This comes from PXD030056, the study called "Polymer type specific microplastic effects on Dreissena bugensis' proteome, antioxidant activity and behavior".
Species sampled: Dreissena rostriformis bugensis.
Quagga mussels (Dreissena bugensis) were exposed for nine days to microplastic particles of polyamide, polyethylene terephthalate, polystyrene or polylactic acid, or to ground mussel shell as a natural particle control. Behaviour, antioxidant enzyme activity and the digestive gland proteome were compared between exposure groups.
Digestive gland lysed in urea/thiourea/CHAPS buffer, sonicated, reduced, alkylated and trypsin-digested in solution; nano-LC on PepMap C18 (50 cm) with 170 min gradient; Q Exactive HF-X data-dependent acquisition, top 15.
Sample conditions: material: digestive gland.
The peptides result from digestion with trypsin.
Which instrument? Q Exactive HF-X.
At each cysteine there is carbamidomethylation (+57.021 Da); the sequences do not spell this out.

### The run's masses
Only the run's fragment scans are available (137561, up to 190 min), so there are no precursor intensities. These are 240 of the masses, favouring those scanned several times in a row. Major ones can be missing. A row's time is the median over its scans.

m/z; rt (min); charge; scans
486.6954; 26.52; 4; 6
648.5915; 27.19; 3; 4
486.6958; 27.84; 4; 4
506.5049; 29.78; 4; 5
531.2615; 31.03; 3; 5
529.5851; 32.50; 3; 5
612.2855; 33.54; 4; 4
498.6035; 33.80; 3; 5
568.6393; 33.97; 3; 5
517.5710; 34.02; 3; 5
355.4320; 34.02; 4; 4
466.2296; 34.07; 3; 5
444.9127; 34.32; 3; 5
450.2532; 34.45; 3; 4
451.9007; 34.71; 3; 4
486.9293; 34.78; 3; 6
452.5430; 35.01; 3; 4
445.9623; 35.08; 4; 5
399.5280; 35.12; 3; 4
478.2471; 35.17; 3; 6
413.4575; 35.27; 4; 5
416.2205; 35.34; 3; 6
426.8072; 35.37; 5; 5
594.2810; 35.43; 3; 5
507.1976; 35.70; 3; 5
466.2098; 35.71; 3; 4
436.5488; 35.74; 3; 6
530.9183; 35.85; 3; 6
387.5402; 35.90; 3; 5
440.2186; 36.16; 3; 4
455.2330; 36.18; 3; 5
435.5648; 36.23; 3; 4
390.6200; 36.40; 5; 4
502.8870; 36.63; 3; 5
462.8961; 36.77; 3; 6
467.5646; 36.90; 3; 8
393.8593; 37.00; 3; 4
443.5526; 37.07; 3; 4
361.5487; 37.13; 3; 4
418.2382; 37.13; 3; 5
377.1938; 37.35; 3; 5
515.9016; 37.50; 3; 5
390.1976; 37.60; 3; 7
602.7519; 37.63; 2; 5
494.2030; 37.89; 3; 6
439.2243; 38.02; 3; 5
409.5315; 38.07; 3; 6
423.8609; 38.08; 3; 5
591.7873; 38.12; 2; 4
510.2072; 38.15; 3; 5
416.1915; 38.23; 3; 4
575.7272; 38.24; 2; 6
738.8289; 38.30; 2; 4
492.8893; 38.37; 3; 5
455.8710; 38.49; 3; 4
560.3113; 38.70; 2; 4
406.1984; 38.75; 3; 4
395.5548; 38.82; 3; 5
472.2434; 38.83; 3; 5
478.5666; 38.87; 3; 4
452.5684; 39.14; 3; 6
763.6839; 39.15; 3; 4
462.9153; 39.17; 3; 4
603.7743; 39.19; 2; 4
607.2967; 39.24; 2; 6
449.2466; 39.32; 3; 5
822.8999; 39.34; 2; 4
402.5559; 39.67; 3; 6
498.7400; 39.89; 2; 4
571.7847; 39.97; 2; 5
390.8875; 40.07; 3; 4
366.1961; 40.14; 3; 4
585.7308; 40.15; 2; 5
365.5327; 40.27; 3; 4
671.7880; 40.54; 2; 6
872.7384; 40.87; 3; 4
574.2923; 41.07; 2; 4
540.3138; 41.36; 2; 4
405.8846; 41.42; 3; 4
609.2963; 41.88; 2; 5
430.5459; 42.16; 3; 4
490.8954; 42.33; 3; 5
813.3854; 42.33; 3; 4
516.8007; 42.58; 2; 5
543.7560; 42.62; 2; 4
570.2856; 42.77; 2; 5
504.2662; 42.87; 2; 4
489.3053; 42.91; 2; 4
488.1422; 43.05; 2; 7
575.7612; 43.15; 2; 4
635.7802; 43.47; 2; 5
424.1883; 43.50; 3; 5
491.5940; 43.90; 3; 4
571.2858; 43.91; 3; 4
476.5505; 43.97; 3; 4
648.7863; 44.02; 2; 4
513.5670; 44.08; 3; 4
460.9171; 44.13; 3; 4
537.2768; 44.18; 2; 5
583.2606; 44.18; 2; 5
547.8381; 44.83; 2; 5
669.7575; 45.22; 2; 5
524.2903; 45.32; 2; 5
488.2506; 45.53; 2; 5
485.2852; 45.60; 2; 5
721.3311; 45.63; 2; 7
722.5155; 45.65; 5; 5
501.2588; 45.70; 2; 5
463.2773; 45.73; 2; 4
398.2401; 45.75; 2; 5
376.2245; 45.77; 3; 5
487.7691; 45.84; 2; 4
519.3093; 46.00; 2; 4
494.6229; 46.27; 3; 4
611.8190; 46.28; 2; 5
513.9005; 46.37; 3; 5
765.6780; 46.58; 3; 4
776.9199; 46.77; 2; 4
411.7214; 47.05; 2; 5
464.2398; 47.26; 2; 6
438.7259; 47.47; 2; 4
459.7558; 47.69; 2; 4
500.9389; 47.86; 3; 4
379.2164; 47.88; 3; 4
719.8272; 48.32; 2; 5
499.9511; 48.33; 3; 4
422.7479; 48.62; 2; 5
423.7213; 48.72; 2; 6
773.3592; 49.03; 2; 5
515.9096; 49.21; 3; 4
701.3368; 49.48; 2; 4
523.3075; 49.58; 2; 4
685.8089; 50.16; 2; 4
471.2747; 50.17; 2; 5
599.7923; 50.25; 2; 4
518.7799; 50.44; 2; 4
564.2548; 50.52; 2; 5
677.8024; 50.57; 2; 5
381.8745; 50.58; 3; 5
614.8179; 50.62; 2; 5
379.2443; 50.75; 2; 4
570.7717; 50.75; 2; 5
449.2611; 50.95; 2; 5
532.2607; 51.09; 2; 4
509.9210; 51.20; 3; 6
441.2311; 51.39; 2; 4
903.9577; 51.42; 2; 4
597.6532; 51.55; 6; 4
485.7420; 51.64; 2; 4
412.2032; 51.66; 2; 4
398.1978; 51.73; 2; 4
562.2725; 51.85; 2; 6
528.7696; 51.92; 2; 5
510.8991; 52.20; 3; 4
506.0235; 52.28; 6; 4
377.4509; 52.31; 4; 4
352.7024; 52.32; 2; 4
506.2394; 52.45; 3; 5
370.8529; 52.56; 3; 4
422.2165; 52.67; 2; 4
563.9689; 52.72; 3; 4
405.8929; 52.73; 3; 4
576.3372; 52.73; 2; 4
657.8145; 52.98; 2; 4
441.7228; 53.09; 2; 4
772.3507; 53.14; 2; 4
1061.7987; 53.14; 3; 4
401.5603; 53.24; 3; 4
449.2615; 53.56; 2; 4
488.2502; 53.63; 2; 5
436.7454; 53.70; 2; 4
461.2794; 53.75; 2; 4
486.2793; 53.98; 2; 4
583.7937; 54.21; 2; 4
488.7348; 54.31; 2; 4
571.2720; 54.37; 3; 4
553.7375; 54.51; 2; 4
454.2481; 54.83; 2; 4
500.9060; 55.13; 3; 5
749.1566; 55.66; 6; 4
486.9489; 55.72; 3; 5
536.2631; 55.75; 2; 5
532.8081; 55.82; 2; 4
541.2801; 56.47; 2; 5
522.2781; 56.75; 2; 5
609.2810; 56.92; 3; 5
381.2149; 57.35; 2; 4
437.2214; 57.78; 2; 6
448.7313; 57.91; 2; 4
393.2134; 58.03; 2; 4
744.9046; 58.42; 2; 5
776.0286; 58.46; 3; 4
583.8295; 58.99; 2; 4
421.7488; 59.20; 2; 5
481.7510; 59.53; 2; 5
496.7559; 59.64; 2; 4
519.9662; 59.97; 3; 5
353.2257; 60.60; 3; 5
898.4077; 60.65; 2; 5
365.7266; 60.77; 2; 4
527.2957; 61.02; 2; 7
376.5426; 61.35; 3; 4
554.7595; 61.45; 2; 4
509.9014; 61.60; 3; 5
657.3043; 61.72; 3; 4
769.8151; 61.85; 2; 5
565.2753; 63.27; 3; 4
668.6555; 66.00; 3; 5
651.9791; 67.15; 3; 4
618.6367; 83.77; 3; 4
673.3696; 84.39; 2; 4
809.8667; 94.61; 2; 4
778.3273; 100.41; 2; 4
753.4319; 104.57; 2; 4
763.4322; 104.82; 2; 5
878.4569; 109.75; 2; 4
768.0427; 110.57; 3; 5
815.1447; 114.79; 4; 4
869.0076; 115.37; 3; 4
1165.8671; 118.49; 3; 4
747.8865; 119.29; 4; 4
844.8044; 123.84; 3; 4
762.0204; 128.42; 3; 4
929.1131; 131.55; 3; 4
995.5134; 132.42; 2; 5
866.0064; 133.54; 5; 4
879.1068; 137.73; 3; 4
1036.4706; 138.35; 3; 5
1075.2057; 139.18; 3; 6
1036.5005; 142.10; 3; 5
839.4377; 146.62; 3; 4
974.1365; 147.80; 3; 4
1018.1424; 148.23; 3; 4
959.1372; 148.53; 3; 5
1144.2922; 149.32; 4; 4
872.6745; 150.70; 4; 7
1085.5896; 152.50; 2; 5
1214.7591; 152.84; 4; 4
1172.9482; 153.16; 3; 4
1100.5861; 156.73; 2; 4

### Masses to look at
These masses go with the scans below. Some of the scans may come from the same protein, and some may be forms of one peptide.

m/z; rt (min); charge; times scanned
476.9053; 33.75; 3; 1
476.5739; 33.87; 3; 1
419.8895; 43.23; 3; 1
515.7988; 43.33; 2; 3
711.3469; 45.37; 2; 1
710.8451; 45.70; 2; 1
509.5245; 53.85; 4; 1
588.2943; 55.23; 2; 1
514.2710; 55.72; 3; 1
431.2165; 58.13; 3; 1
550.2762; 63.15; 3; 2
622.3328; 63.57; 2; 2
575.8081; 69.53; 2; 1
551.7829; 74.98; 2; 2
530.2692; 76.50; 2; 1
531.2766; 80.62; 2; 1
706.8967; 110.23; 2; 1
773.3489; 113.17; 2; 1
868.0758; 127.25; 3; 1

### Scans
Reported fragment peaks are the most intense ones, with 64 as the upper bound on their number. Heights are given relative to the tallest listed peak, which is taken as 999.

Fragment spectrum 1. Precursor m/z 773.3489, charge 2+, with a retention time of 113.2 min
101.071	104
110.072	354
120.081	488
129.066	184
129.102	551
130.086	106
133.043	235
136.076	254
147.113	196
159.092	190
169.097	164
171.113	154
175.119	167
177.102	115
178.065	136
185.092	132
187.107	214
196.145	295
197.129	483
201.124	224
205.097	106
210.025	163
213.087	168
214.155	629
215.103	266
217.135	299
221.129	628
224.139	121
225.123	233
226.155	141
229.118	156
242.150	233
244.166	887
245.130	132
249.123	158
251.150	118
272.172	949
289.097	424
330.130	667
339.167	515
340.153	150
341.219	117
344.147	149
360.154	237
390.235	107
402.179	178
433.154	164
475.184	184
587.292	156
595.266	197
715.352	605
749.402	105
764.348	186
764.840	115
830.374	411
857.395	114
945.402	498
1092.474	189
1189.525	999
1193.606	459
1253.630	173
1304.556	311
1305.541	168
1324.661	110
Assignments: 175.119: y1; 272.172: y2; 587.292: y4; 715.352: y6; 830.374: y7; 945.402: y8; 1092.474: y9; 1189.525: y10; 595.266: y10 2+; 1304.556: y11; 242.150: b2; 224.139: b2-H2O; 225.123: b2-NH3; 339.167: b3-H2O; 340.153: b3-NH3; 101.071: a1; 214.155: a2; 764.348: parent-H2O 2+; 764.840: parent-NH3 2+; 129.066: int(GA); 185.092: int(DP-CO); 201.124: int(ID-CO); 213.087: int(DP); 217.135: int(PF-CO); 229.118: int(ID); 245.130: int(PF); 360.154: int(DPF); 475.184: int(DPFD); 120.081: Imm-F; 159.092: Imm-W
Interpretation: QIDPFDDGAWEPR - almost certain
Protein: Meiosis-specific nuclear structural protein 1 (DPMN_028908, A0A9D4LXT1, Dreissena polymorpha)

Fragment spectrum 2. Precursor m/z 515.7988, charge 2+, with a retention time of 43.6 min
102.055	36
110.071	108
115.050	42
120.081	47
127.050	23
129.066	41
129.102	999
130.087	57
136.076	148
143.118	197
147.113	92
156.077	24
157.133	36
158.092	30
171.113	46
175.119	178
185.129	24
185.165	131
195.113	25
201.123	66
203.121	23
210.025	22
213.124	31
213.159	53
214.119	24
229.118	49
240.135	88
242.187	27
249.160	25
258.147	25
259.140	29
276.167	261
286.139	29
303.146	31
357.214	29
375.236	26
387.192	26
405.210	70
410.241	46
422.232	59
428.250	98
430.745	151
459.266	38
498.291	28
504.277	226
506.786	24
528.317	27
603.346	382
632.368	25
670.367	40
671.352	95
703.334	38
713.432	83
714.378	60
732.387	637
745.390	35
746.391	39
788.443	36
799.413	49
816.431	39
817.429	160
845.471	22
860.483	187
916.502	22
Assignments: 175.119: y1; 276.167: y2; 405.210: y3; 504.277: y4; 603.346: y5; 732.387: y6; 860.483: y7; 430.745: y7 2+; 171.113: b2; 428.250: b4; 158.092: y1-NH3; 259.140: y2-NH3; 714.378: y6-H2O; 422.232: y7-NH3 2+; 410.241: b4-H2O; 143.118: a2; 201.123: int(EV-CO); 229.118: int(EV); 240.135: int(KE-H2O); 242.187: int(LK); 258.147: int(KE); 357.214: int(KEV); 102.055: Imm-E
Interpretation: GLKEVVETR - almost certain
Protein: Iron-binding zinc finger CDGSH type domain-containing protein (DPMN_042799, A0A9D4D1L4, Dreissena polymorpha)

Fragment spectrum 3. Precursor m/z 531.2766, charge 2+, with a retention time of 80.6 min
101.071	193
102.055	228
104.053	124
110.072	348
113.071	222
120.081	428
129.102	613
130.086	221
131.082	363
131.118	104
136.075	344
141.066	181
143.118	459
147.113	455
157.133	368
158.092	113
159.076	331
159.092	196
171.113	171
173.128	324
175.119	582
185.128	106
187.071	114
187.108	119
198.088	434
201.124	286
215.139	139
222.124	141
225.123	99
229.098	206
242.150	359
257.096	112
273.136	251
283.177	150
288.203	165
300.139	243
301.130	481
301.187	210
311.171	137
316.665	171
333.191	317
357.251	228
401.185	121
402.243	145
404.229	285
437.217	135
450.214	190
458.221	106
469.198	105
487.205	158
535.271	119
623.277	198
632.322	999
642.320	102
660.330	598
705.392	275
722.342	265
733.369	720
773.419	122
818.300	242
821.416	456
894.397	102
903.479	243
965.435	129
Assignments: 147.113: y1; 333.191: y2; 404.229: y3; 535.271: y4; 632.322: y5; 316.665: y5 2+; 733.369: y6; 903.479: y8; 159.076: b2; 129.102: y1-H2O; 130.086: y1-NH3; 141.066: b2-H2O; 198.088: b3-H2O; 311.171: b4-H2O; 131.082: a2; 300.139: int(PMA); 401.185: int(TPMA); 104.053: Imm-M; 159.092: Imm-W
Interpretation: GTGITPMAWK - almost certain
Protein: Iron-binding zinc finger CDGSH type domain-containing protein (DPMN_042799, A0A9D4D1L4, Dreissena polymorpha)

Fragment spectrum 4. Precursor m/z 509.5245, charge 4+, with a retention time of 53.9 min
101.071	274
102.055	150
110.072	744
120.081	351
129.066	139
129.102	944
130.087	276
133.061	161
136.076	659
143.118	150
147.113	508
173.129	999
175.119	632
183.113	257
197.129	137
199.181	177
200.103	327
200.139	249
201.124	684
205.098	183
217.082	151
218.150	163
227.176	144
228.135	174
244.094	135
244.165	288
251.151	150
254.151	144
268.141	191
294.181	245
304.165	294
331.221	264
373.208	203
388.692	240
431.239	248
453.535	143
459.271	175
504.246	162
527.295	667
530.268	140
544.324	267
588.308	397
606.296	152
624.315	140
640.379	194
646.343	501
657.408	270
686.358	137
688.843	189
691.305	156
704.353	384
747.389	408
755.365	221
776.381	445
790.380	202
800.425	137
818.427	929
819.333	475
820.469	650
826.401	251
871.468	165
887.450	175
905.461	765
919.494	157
Assignments: 147.113: y1; 294.181: y2; 431.239: y3; 544.324: y4; 527.295: b4; 640.379: b5; 129.102: y1-H2O; 130.087: y1-NH3; 624.315: y10-H2O 2+; 688.843: y11-NH3 2+; 268.141: b2-NH3; 101.071: a1; 102.055: Imm-E; 110.072: Imm-H; 120.081: Imm-F
Interpretation: QRLELQEQHAQQIHFK isolated at M+2 - almost certain
Protein: Meiosis-specific nuclear structural protein 1 (DPMN_028908, A0A9D4LXT1, Dreissena polymorpha)

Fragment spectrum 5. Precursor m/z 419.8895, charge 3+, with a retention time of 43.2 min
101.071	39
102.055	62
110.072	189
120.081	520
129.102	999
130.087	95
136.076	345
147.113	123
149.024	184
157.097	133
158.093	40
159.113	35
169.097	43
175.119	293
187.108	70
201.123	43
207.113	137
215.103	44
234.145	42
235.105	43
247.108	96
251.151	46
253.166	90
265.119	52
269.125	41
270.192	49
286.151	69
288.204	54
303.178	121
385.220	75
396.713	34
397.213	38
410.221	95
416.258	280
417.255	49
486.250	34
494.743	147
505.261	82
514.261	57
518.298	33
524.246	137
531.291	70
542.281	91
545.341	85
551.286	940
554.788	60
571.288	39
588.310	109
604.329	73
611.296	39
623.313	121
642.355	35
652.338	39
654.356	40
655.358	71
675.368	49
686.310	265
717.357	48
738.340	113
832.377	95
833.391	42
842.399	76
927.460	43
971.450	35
Assignments: 175.119: y1; 303.178: y2; 416.258: y3; 531.291: y4; 588.310: y5; 717.357: y6; 832.377: y7; 494.743: y8 2+; 551.286: y9 2+; 157.097: b2; 842.399: b8; 542.281: b10 2+; 158.093: y1-NH3; 286.151: y2-NH3; 514.261: y4-NH3; 571.288: y5-NH3; 971.450: y8-NH3; 652.338: b6-H2O; 129.102: a2; 270.192: int(IR); 385.220: int(IRD); 101.071: Imm-Q; 102.055: Imm-E
Interpretation: GVIRDEGDLQR - almost certain
Protein: Meiosis-specific nuclear structural protein 1 (DPMN_028908, A0A9D4LXT1, Dreissena polymorpha)

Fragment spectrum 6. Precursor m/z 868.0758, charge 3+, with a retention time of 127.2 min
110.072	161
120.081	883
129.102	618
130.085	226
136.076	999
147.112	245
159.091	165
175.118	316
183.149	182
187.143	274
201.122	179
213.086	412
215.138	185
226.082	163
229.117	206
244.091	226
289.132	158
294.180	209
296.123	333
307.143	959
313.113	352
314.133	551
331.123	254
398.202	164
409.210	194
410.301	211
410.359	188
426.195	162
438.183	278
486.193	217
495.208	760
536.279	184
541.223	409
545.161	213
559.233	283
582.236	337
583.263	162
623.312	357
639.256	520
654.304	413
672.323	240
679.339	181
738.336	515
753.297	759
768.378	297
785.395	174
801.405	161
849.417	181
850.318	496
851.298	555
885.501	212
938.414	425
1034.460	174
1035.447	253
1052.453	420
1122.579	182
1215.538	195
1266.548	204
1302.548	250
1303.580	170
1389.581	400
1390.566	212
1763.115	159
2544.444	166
Assignments: 147.112: y1; 294.180: y2; 536.279: y4; 623.312: y5; 738.336: y6; 938.414: y8; 1052.453: y9; 1215.538: y10; 1302.548: y11; 1389.581: y12; 244.091: b2; 331.123: b3; 559.233: b5; 672.323: b6; 785.395: b7; 129.102: y1-H2O; 130.085: y1-NH3; 1034.460: y9-H2O; 1035.447: y9-NH3; 226.082: b2-H2O; 313.113: b3-H2O; 426.195: b4-H2O; 541.223: b5-H2O; 654.304: b6-H2O; 768.378: b7-NH3; 187.143: int(TI-CO); 201.122: int(SI); 213.086: int(PD); 215.138: int(TI); 229.117: int(ID); 296.123: int(PDT-H2O); 314.133: int(PDT); 120.081: Imm-F; 136.076: Imm-Y
Interpretation: ENSIDILPDTISSYNAEDSNQFK isolated at M+2 - almost certain
Protein: Uncharacterized protein (DPMN_083129, A0A9D3YAK0, Dreissena polymorpha)

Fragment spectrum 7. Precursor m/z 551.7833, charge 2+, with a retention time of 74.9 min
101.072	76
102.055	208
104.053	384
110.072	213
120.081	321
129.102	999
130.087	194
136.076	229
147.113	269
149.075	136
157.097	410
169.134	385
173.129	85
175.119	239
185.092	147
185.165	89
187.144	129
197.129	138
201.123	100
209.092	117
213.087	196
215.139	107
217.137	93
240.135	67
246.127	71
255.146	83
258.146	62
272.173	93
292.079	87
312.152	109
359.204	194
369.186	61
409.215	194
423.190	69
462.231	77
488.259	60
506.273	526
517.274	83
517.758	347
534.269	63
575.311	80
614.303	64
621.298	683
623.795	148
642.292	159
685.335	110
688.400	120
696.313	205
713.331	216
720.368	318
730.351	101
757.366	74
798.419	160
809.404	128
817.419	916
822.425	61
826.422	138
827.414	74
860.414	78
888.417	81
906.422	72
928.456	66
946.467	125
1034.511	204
Assignments: 175.119: y1; 272.173: y2; 359.204: y3; 506.273: y4; 621.298: y5; 720.368: y6; 817.419: y7; 409.215: y7 2+; 946.467: y8; 157.097: b2; 255.146: y2-NH3; 488.259: y4-H2O; 129.102: a2; 258.146: a3; 169.134: int(PV-CO); 185.092: int(SP); 197.129: int(PV); 102.055: Imm-E; 120.081: Imm-F
Interpretation: GVEPVDFSPR - highly likely
Protein: Uncharacterized protein (DPMN_083129, A0A9D3YAK0, Dreissena polymorpha)

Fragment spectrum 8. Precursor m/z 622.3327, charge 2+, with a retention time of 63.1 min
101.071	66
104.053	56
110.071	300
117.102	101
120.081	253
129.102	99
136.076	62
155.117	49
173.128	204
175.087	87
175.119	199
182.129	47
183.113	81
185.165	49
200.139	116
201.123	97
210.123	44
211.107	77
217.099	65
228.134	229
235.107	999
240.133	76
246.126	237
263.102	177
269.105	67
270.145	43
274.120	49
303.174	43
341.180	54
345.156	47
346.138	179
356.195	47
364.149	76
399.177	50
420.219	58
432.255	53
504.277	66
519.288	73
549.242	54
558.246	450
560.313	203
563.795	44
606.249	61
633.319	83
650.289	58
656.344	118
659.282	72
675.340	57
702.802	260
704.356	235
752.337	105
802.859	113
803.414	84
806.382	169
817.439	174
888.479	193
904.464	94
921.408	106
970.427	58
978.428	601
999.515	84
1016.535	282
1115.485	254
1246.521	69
Assignments: 175.119: y1; 504.277: y4; 633.319: y5; 704.356: y6; 817.439: y7; 888.479: y8; 1016.535: y9; 228.134: b2; 356.195: b3; 999.515: y9-NH3; 563.795: y10-H2O 2+; 210.123: b2-H2O; 211.107: b2-NH3; 200.139: a2; 101.071: Imm-Q
Interpretation: VQQALAEEISR - almost certain
Protein: Meiosis-specific nuclear structural protein 1 (DPMN_028908, A0A9D4LXT1, Dreissena polymorpha)
Probably mixed in: QVLTFHVTSGR, 2+, precursor 622.84. Ions: 420.219: y4; 519.288: y5; 656.344: y6; 803.414: y7; 904.464: y8

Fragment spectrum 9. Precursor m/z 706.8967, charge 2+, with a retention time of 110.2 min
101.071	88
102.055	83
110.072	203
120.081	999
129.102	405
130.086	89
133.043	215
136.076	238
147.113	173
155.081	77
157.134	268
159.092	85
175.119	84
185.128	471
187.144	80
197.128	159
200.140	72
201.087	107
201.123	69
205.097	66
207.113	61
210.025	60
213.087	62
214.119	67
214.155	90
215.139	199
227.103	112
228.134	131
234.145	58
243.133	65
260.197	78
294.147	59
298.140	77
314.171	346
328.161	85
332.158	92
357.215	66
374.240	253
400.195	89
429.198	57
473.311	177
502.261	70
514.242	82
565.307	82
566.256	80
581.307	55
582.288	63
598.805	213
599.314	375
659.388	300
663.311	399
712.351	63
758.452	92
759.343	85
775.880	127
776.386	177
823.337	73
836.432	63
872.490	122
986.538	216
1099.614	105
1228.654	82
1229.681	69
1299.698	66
Assignments: 147.113: y1; 260.197: y2; 374.240: y3; 473.311: y4; 659.388: y5; 758.452: y6; 872.490: y7; 986.538: y8; 1099.614: y9; 1228.654: y10; 1299.698: y11; 185.128: b2; 314.171: b3; 129.102: y1-H2O; 130.086: y1-NH3; 357.215: y3-NH3; 157.134: a2; 328.161: int(NNV); 400.195: int(NVW); 514.242: int(NNVW); 102.055: Imm-E; 159.092: Imm-W
Interpretation: IAEINNVWVNLK - almost certain
Protein: Uncharacterized protein (DPMN_099615, A0A9D4LEF6, Dreissena polymorpha)

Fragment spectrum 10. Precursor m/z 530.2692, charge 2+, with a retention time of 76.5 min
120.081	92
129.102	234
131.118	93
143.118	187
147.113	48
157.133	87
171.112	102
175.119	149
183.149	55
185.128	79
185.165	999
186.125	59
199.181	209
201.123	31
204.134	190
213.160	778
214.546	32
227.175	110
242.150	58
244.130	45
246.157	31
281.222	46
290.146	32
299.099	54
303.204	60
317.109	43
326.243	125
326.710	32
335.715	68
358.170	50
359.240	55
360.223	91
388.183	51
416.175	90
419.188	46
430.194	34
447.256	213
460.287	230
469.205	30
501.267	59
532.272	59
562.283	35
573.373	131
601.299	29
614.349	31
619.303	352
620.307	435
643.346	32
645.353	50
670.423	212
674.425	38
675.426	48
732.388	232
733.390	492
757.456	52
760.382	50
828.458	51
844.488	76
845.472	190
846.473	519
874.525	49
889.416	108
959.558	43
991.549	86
Assignments: 175.119: y1; 290.146: y2; 419.188: y3; 532.272: y4; 645.353: y5; 760.382: y6; 171.112: b2; 143.118: a2
Interpretation: AVEDLIEDR - highly likely
Protein: Meiosis-specific nuclear structural protein 1 (DPMN_028908, A0A9D4LXT1, Dreissena polymorpha)
Probably mixed in: VIILGDSGVGK, 2+, precursor 529.31. Ions: 147.113: y1; 204.134: y2; 213.160: b2; 303.204: y3; 326.243: b3; 360.223: y4; 447.256: y5; 562.283: y6; 619.303: y7; 732.388: y8; 845.472: y9

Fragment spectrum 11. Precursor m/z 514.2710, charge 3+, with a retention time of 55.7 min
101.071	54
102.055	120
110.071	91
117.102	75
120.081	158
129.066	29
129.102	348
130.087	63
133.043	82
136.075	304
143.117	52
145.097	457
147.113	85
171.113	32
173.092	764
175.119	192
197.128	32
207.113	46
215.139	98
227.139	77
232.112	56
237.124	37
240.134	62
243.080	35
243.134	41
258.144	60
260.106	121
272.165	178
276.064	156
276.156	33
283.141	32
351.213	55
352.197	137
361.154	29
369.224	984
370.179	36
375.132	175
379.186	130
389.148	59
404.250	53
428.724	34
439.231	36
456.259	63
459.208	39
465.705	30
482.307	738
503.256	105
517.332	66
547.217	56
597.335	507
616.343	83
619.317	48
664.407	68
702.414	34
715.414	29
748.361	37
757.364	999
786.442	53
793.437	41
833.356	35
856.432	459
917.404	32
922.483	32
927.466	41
Assignments: 147.113: y1; 276.156: y2; 404.250: y3; 517.332: y4; 664.407: y5; 793.437: y6; 922.483: y7; 456.259: b4; 619.317: b5; 748.361: b6; 129.102: y1-H2O; 130.087: y1-NH3; 258.144: y2-H2O; 240.134: b2-NH3; 120.081: b2-H2O 2+; 439.231: b4-NH3; 101.071: Imm-Q; 102.055: Imm-E; 136.075: Imm-Y
Interpretation: KQQAYEEFLKEK - highly likely
Protein: Meiosis-specific nuclear structural protein 1 (DPMN_028908, A0A9D4LXT1, Dreissena polymorpha)
Probably mixed in: TAVCDIPPR, 2+, precursor 514.76. Ions: 173.092: b2; 175.119: y1; 369.224: y3; 482.307: y4; 547.217: b5; 597.335: y5; 757.364: y6; 856.432: y7; 927.466: y8

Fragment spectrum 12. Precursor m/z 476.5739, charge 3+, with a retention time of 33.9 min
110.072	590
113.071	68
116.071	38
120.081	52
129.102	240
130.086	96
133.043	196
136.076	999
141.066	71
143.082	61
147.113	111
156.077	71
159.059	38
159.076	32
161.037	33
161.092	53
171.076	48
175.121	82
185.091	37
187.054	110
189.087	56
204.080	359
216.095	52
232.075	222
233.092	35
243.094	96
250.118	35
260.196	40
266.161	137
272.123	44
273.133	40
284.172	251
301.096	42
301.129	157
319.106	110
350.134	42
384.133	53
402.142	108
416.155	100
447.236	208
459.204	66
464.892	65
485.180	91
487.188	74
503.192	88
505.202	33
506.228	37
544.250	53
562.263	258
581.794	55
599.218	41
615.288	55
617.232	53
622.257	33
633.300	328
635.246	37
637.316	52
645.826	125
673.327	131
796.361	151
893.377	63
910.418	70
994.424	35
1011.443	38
Assignments: 175.121: y1; 581.794: y9 2+; 645.826: y10 2+; 910.418: b7; 637.316: y10-NH3 2+; 893.377: b7-NH3; 110.072: Imm-H
Interpretation: HQEMVREETLR - about even
Protein: Meiosis-specific nuclear structural protein 1 (DPMN_028908, A0A9D4LXT1, Dreissena polymorpha), if the peptide is right
Probably mixed in: CASTTNYADYHK, 3+, precursor 477.54. Ions: 147.113: y1; 232.075: b2; 284.172: y2; 319.106: b3; 447.236: y3; 562.263: y4; 633.300: y5; 635.246: b6; 796.361: y6

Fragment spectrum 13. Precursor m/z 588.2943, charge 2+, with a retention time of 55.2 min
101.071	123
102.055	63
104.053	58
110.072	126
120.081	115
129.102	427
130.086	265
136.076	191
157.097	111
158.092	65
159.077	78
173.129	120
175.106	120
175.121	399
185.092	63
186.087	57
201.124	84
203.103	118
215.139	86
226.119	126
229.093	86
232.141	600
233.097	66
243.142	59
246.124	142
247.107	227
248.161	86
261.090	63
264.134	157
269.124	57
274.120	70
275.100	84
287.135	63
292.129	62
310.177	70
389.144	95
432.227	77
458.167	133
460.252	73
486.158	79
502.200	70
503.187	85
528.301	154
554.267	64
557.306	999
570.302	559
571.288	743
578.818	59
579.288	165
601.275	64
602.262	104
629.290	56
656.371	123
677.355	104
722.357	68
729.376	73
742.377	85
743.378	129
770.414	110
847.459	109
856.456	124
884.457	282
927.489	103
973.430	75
Assignments: 175.121: y1; 232.141: y2; 460.252: y4; 557.306: y5; 656.371: y6; 770.414: y7; 884.457: y8; 292.129: b2; 158.092: y1-NH3; 274.120: b2-H2O; 275.100: b2-NH3; 389.144: b3-NH3; 502.200: b4-H2O; 503.187: b4-NH3; 601.275: b5-H2O; 602.262: b5-NH3; 101.071: a1; 264.134: a2; 579.288: parent-H2O 2+; 229.093: int(NN); 136.076: Imm-Y
Interpretation: QYNNVPLDGR - almost certain
Protein: RRM domain-containing protein (DPMN_034332, A0A9D4RKU4, Dreissena polymorpha)

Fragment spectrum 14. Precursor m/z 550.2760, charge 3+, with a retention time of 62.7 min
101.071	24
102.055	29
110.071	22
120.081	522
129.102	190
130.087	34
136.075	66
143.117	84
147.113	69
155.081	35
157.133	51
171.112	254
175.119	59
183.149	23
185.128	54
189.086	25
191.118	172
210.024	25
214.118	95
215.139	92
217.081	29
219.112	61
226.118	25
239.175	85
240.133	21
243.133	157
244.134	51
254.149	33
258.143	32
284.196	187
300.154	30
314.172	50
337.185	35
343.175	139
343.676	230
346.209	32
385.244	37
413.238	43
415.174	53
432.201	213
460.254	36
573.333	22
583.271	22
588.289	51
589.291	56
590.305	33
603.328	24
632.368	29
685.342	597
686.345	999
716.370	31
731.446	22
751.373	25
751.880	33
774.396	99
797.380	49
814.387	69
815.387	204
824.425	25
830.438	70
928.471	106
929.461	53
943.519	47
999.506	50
Assignments: 147.113: y1; 346.209: y3; 460.254: y4; 573.333: y5; 830.438: y7; 943.519: y8; 751.373: y13 2+; 219.112: b2; 129.102: y1-H2O; 130.087: y1-NH3; 258.143: y2-NH3; 191.118: a2; 101.071: Imm-Q; 102.055: Imm-E; 120.081: Imm-F; 751.880: y13 2+ 13C
Interpretation: FAEDDKIEQLNAQK - almost certain
Protein: Meiosis-specific nuclear structural protein 1 (DPMN_028908, A0A9D4LXT1, Dreissena polymorpha)
Probably mixed in: VAIEPGVPCR, 2+, precursor 549.29. Ions: 171.112: b2; 175.119: y1; 284.196: b3; 413.238: b4; 432.201: y3; 588.289: y5; 685.342: y6; 814.387: y7

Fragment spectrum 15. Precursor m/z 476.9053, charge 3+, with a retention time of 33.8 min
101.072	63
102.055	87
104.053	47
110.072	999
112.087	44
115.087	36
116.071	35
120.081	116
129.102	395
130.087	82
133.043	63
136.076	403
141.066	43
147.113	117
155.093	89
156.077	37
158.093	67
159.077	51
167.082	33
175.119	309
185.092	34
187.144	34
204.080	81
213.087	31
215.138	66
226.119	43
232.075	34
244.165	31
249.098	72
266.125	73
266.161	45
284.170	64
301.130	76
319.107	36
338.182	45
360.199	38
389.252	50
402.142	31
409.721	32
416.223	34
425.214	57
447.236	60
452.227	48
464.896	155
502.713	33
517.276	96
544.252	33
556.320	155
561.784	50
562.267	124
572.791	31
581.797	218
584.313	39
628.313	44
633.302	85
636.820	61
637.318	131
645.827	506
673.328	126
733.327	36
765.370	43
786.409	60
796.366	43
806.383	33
Assignments: 175.119: y1; 389.252: y3; 517.276: y8 2+; 581.797: y9 2+; 645.827: y10 2+; 266.125: b2; 158.093: y1-NH3; 786.409: y6-NH3; 572.791: y9-H2O 2+; 636.820: y10-H2O 2+; 637.318: y10-NH3 2+; 249.098: b2-NH3; 187.144: int(TL-CO); 215.138: int(TL); 101.072: Imm-Q; 102.055: Imm-E; 104.053: Imm-M; 110.072: Imm-H; 112.087: Imm-R-NH3
Interpretation: HQEMVREETLR isolated at M+1 - almost certain
Protein: Meiosis-specific nuclear structural protein 1 (DPMN_028908, A0A9D4LXT1, Dreissena polymorpha)

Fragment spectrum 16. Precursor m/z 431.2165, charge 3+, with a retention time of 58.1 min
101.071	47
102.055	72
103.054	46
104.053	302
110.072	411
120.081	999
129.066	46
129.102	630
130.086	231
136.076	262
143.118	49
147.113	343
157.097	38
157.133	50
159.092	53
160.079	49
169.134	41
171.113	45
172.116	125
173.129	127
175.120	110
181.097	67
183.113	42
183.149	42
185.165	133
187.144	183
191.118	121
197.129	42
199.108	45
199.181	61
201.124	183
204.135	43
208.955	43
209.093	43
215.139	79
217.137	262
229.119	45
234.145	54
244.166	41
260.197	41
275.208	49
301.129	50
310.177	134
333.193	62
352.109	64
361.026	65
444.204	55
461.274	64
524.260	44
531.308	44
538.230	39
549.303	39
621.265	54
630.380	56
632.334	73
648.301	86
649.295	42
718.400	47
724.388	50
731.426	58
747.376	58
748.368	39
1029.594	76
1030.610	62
Assignments: no ion series assigned
Interpretation: unknown

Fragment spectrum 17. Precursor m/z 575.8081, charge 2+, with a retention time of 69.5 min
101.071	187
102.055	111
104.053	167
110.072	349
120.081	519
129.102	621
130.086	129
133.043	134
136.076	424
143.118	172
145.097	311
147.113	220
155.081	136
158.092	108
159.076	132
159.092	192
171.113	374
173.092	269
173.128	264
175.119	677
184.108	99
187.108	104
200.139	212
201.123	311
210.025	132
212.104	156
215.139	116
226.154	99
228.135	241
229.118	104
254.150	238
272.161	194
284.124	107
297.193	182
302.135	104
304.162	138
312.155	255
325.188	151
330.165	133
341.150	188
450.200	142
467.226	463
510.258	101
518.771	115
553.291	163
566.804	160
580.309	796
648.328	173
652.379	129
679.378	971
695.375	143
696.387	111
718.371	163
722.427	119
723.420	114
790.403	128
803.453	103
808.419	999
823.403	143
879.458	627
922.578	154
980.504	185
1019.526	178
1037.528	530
Assignments: 175.119: y1; 304.162: y2; 467.226: y3; 580.309: y4; 679.378: y5; 808.419: y6; 879.458: y7; 980.504: y8; 1037.528: y9; 171.113: b2; 272.161: b3; 158.092: y1-NH3; 450.200: y3-NH3; 790.403: y6-H2O; 510.258: y9-H2O 2+; 254.150: b3-H2O; 325.188: b4-H2O; 143.118: a2; 566.804: parent-H2O 2+; 145.097: int(TA-CO); 155.081: int(TA-H2O); 159.076: int(GT); 173.092: int(TA); 201.123: int(EV-CO); 229.118: int(EV); 284.124: int(TAE-H2O); 302.135: int(TAE); 102.055: Imm-E; 136.076: Imm-Y
Interpretation: LGTAEVIYER - almost certain
Protein: RRM domain-containing protein (DPMN_034332, A0A9D4RKU4, Dreissena polymorpha)

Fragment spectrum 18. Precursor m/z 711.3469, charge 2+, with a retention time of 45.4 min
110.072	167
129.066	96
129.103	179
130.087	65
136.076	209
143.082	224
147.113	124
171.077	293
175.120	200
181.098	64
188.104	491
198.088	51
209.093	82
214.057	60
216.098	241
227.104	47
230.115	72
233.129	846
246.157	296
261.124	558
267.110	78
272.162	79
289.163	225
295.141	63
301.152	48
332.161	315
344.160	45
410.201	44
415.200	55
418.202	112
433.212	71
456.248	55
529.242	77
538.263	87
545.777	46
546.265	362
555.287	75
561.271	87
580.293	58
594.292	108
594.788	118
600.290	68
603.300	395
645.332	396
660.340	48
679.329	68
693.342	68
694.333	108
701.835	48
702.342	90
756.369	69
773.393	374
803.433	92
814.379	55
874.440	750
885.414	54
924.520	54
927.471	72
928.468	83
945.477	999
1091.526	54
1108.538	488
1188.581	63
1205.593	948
Assignments: 175.120: y1; 289.163: y2; 418.202: y3; 546.265: y4; 645.332: y5; 773.393: y6; 874.440: y7; 945.477: y8; 1108.538: y9; 1205.593: y10; 603.300: y10 2+; 216.098: b2; 756.369: y6-NH3; 927.471: y8-H2O; 594.292: y10-H2O 2+; 594.788: y10-NH3 2+; 198.088: b2-H2O; 295.141: b3-H2O; 529.242: b5-H2O; 188.104: a2; 701.835: parent-H2O 2+; 230.115: int(TQ); 233.129: int(PY-CO); 261.124: int(PY); 301.152: int(ATQ); 332.161: int(PYA); 433.212: int(TPYA); 561.271: int(PYATQ); 660.340: int(PYATQV); 136.076: Imm-Y; 702.342: parent-H2O 2+ 13C; 928.468: y8-H2O 13C
Interpretation: NTPYATQVQENR isolated at M+1 - almost certain
Protein: Uncharacterized protein (DPMN_036509, A0A9D4MAU2, Dreissena polymorpha)

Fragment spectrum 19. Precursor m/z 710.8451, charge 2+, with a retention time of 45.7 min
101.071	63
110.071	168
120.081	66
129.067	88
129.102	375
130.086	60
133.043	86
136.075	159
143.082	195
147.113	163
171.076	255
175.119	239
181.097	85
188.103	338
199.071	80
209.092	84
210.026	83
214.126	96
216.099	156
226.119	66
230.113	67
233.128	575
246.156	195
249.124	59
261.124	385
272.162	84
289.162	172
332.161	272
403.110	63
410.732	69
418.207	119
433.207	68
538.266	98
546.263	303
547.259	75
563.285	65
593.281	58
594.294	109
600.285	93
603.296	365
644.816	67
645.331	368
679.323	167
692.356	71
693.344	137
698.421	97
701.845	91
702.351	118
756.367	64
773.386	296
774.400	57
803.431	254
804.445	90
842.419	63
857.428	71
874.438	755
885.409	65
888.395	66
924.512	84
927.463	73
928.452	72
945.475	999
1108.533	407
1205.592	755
Assignments: 175.119: y1; 289.162: y2; 418.207: y3; 546.263: y4; 645.331: y5; 773.386: y6; 874.438: y7; 945.475: y8; 1108.533: y9; 1205.592: y10; 603.296: y10 2+; 216.099: b2; 756.367: y6-NH3; 927.463: y8-H2O; 928.452: y8-NH3; 594.294: y10-H2O 2+; 644.816: y11-H2O 2+; 199.071: b2-NH3; 188.103: a2; 701.845: parent-H2O 2+; 230.113: int(TQ); 233.128: int(PY-CO); 261.124: int(PY); 332.161: int(PYA); 433.207: int(TPYA); 101.071: Imm-Q; 136.075: Imm-Y; 702.351: parent-H2O 2+ 13C
Interpretation: NTPYATQVQENR - almost certain
Protein: Uncharacterized protein (DPMN_036509, A0A9D4MAU2, Dreissena polymorpha)

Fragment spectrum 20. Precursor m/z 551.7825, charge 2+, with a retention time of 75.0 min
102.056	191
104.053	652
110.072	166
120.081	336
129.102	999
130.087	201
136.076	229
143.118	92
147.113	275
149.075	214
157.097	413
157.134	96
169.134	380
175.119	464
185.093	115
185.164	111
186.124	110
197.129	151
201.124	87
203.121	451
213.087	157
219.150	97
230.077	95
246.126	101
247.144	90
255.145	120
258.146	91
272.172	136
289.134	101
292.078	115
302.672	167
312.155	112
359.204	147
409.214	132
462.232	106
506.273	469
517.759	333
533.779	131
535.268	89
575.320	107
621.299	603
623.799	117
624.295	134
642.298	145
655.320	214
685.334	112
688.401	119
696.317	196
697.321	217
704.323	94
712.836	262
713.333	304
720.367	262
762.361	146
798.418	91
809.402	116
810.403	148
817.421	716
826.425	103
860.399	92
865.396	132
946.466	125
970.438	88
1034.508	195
Same precursor as scan 7 and at about the same time. Recurring here: that scan's y2, y3, y4, y5, y6, y7, y7 2+ and y8.
Assignments: 175.119: y1; 272.172: y2; 359.204: y3; 506.273: y4; 621.299: y5; 720.367: y6; 817.421: y7; 409.214: y7 2+; 946.466: y8; 157.097: b2; 255.145: y2-NH3; 129.102: a2; 258.146: a3; 312.155: int(PVD); 102.056: Imm-E; 120.081: Imm-F
Interpretation: GVEPVDFSPR - almost certain
Protein: Uncharacterized protein (DPMN_083129, A0A9D3YAK0, Dreissena polymorpha)

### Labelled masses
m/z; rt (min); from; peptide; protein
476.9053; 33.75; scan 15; HQEMVREETLR isolated at M+1; Meiosis-specific nuclear structural protein 1 (A0A9D4LXT1)
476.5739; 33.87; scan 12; HQEMVREETLR (only a guess); Meiosis-specific nuclear structural protein 1 (A0A9D4LXT1), if the peptide is right
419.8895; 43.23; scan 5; GVIRDEGDLQR; Meiosis-specific nuclear structural protein 1 (A0A9D4LXT1)
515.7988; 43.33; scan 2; GLKEVVETR; Iron-binding zinc finger CDGSH type domain-containing protein (A0A9D4D1L4)
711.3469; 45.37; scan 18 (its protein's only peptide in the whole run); NTPYATQVQENR isolated at M+1; Uncharacterized protein (A0A9D4MAU2) (rests on one peptide)
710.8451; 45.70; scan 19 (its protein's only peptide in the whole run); NTPYATQVQENR; Uncharacterized protein (A0A9D4MAU2) (rests on one peptide)
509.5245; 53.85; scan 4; QRLELQEQHAQQIHFK isolated at M+2; Meiosis-specific nuclear structural protein 1 (A0A9D4LXT1)
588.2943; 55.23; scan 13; QYNNVPLDGR; RRM domain-containing protein (A0A9D4RKU4)
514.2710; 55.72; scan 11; KQQAYEEFLKEK; Meiosis-specific nuclear structural protein 1 (A0A9D4LXT1)
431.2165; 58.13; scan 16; no label; -
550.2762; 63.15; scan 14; FAEDDKIEQLNAQK; Meiosis-specific nuclear structural protein 1 (A0A9D4LXT1)
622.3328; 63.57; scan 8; VQQALAEEISR; Meiosis-specific nuclear structural protein 1 (A0A9D4LXT1)
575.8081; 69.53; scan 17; LGTAEVIYER; RRM domain-containing protein (A0A9D4RKU4)
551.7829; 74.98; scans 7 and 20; GVEPVDFSPR; Uncharacterized protein (A0A9D3YAK0)
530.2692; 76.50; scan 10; AVEDLIEDR; Meiosis-specific nuclear structural protein 1 (A0A9D4LXT1)
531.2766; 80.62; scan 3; GTGITPMAWK; Iron-binding zinc finger CDGSH type domain-containing protein (A0A9D4D1L4)
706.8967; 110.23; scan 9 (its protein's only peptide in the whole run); IAEINNVWVNLK; Uncharacterized protein (A0A9D4LEF6) (rests on one peptide)
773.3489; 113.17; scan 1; QIDPFDDGAWEPR; Meiosis-specific nuclear structural protein 1 (A0A9D4LXT1)
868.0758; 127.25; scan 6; ENSIDILPDTISSYNAEDSNQFK isolated at M+2; Uncharacterized protein (A0A9D3YAK0)

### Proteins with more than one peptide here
- Scans 1, 4, 5, 8, 10, 11, 14 and 15: 8 peptides of Meiosis-specific nuclear structural protein 1 (DPMN_028908, A0A9D4LXT1, Dreissena polymorpha). These scans cover residues 24-34, 203-214, 299-309, 347-362, 384-397, 408-416, 467-477 and 490-502 of its 502 residues. Scan 12 may belong here too.
- Scans 2 and 3: 2 peptides of Iron-binding zinc finger CDGSH type domain-containing protein (DPMN_042799, A0A9D4D1L4, Dreissena polymorpha). These scans cover residues 71-80 and 111-119 of its 145 residues.
- Scans 6, 7 and 20: 2 peptides of Uncharacterized protein (DPMN_083129, A0A9D3YAK0, Dreissena polymorpha). These scans cover residues 24-46 and 55-64 of its 112 residues.
- Scans 13 and 17: 2 peptides of RRM domain-containing protein (DPMN_034332, A0A9D4RKU4, Dreissena polymorpha). These scans cover residues 48-57 and 67-76 of its 172 residues.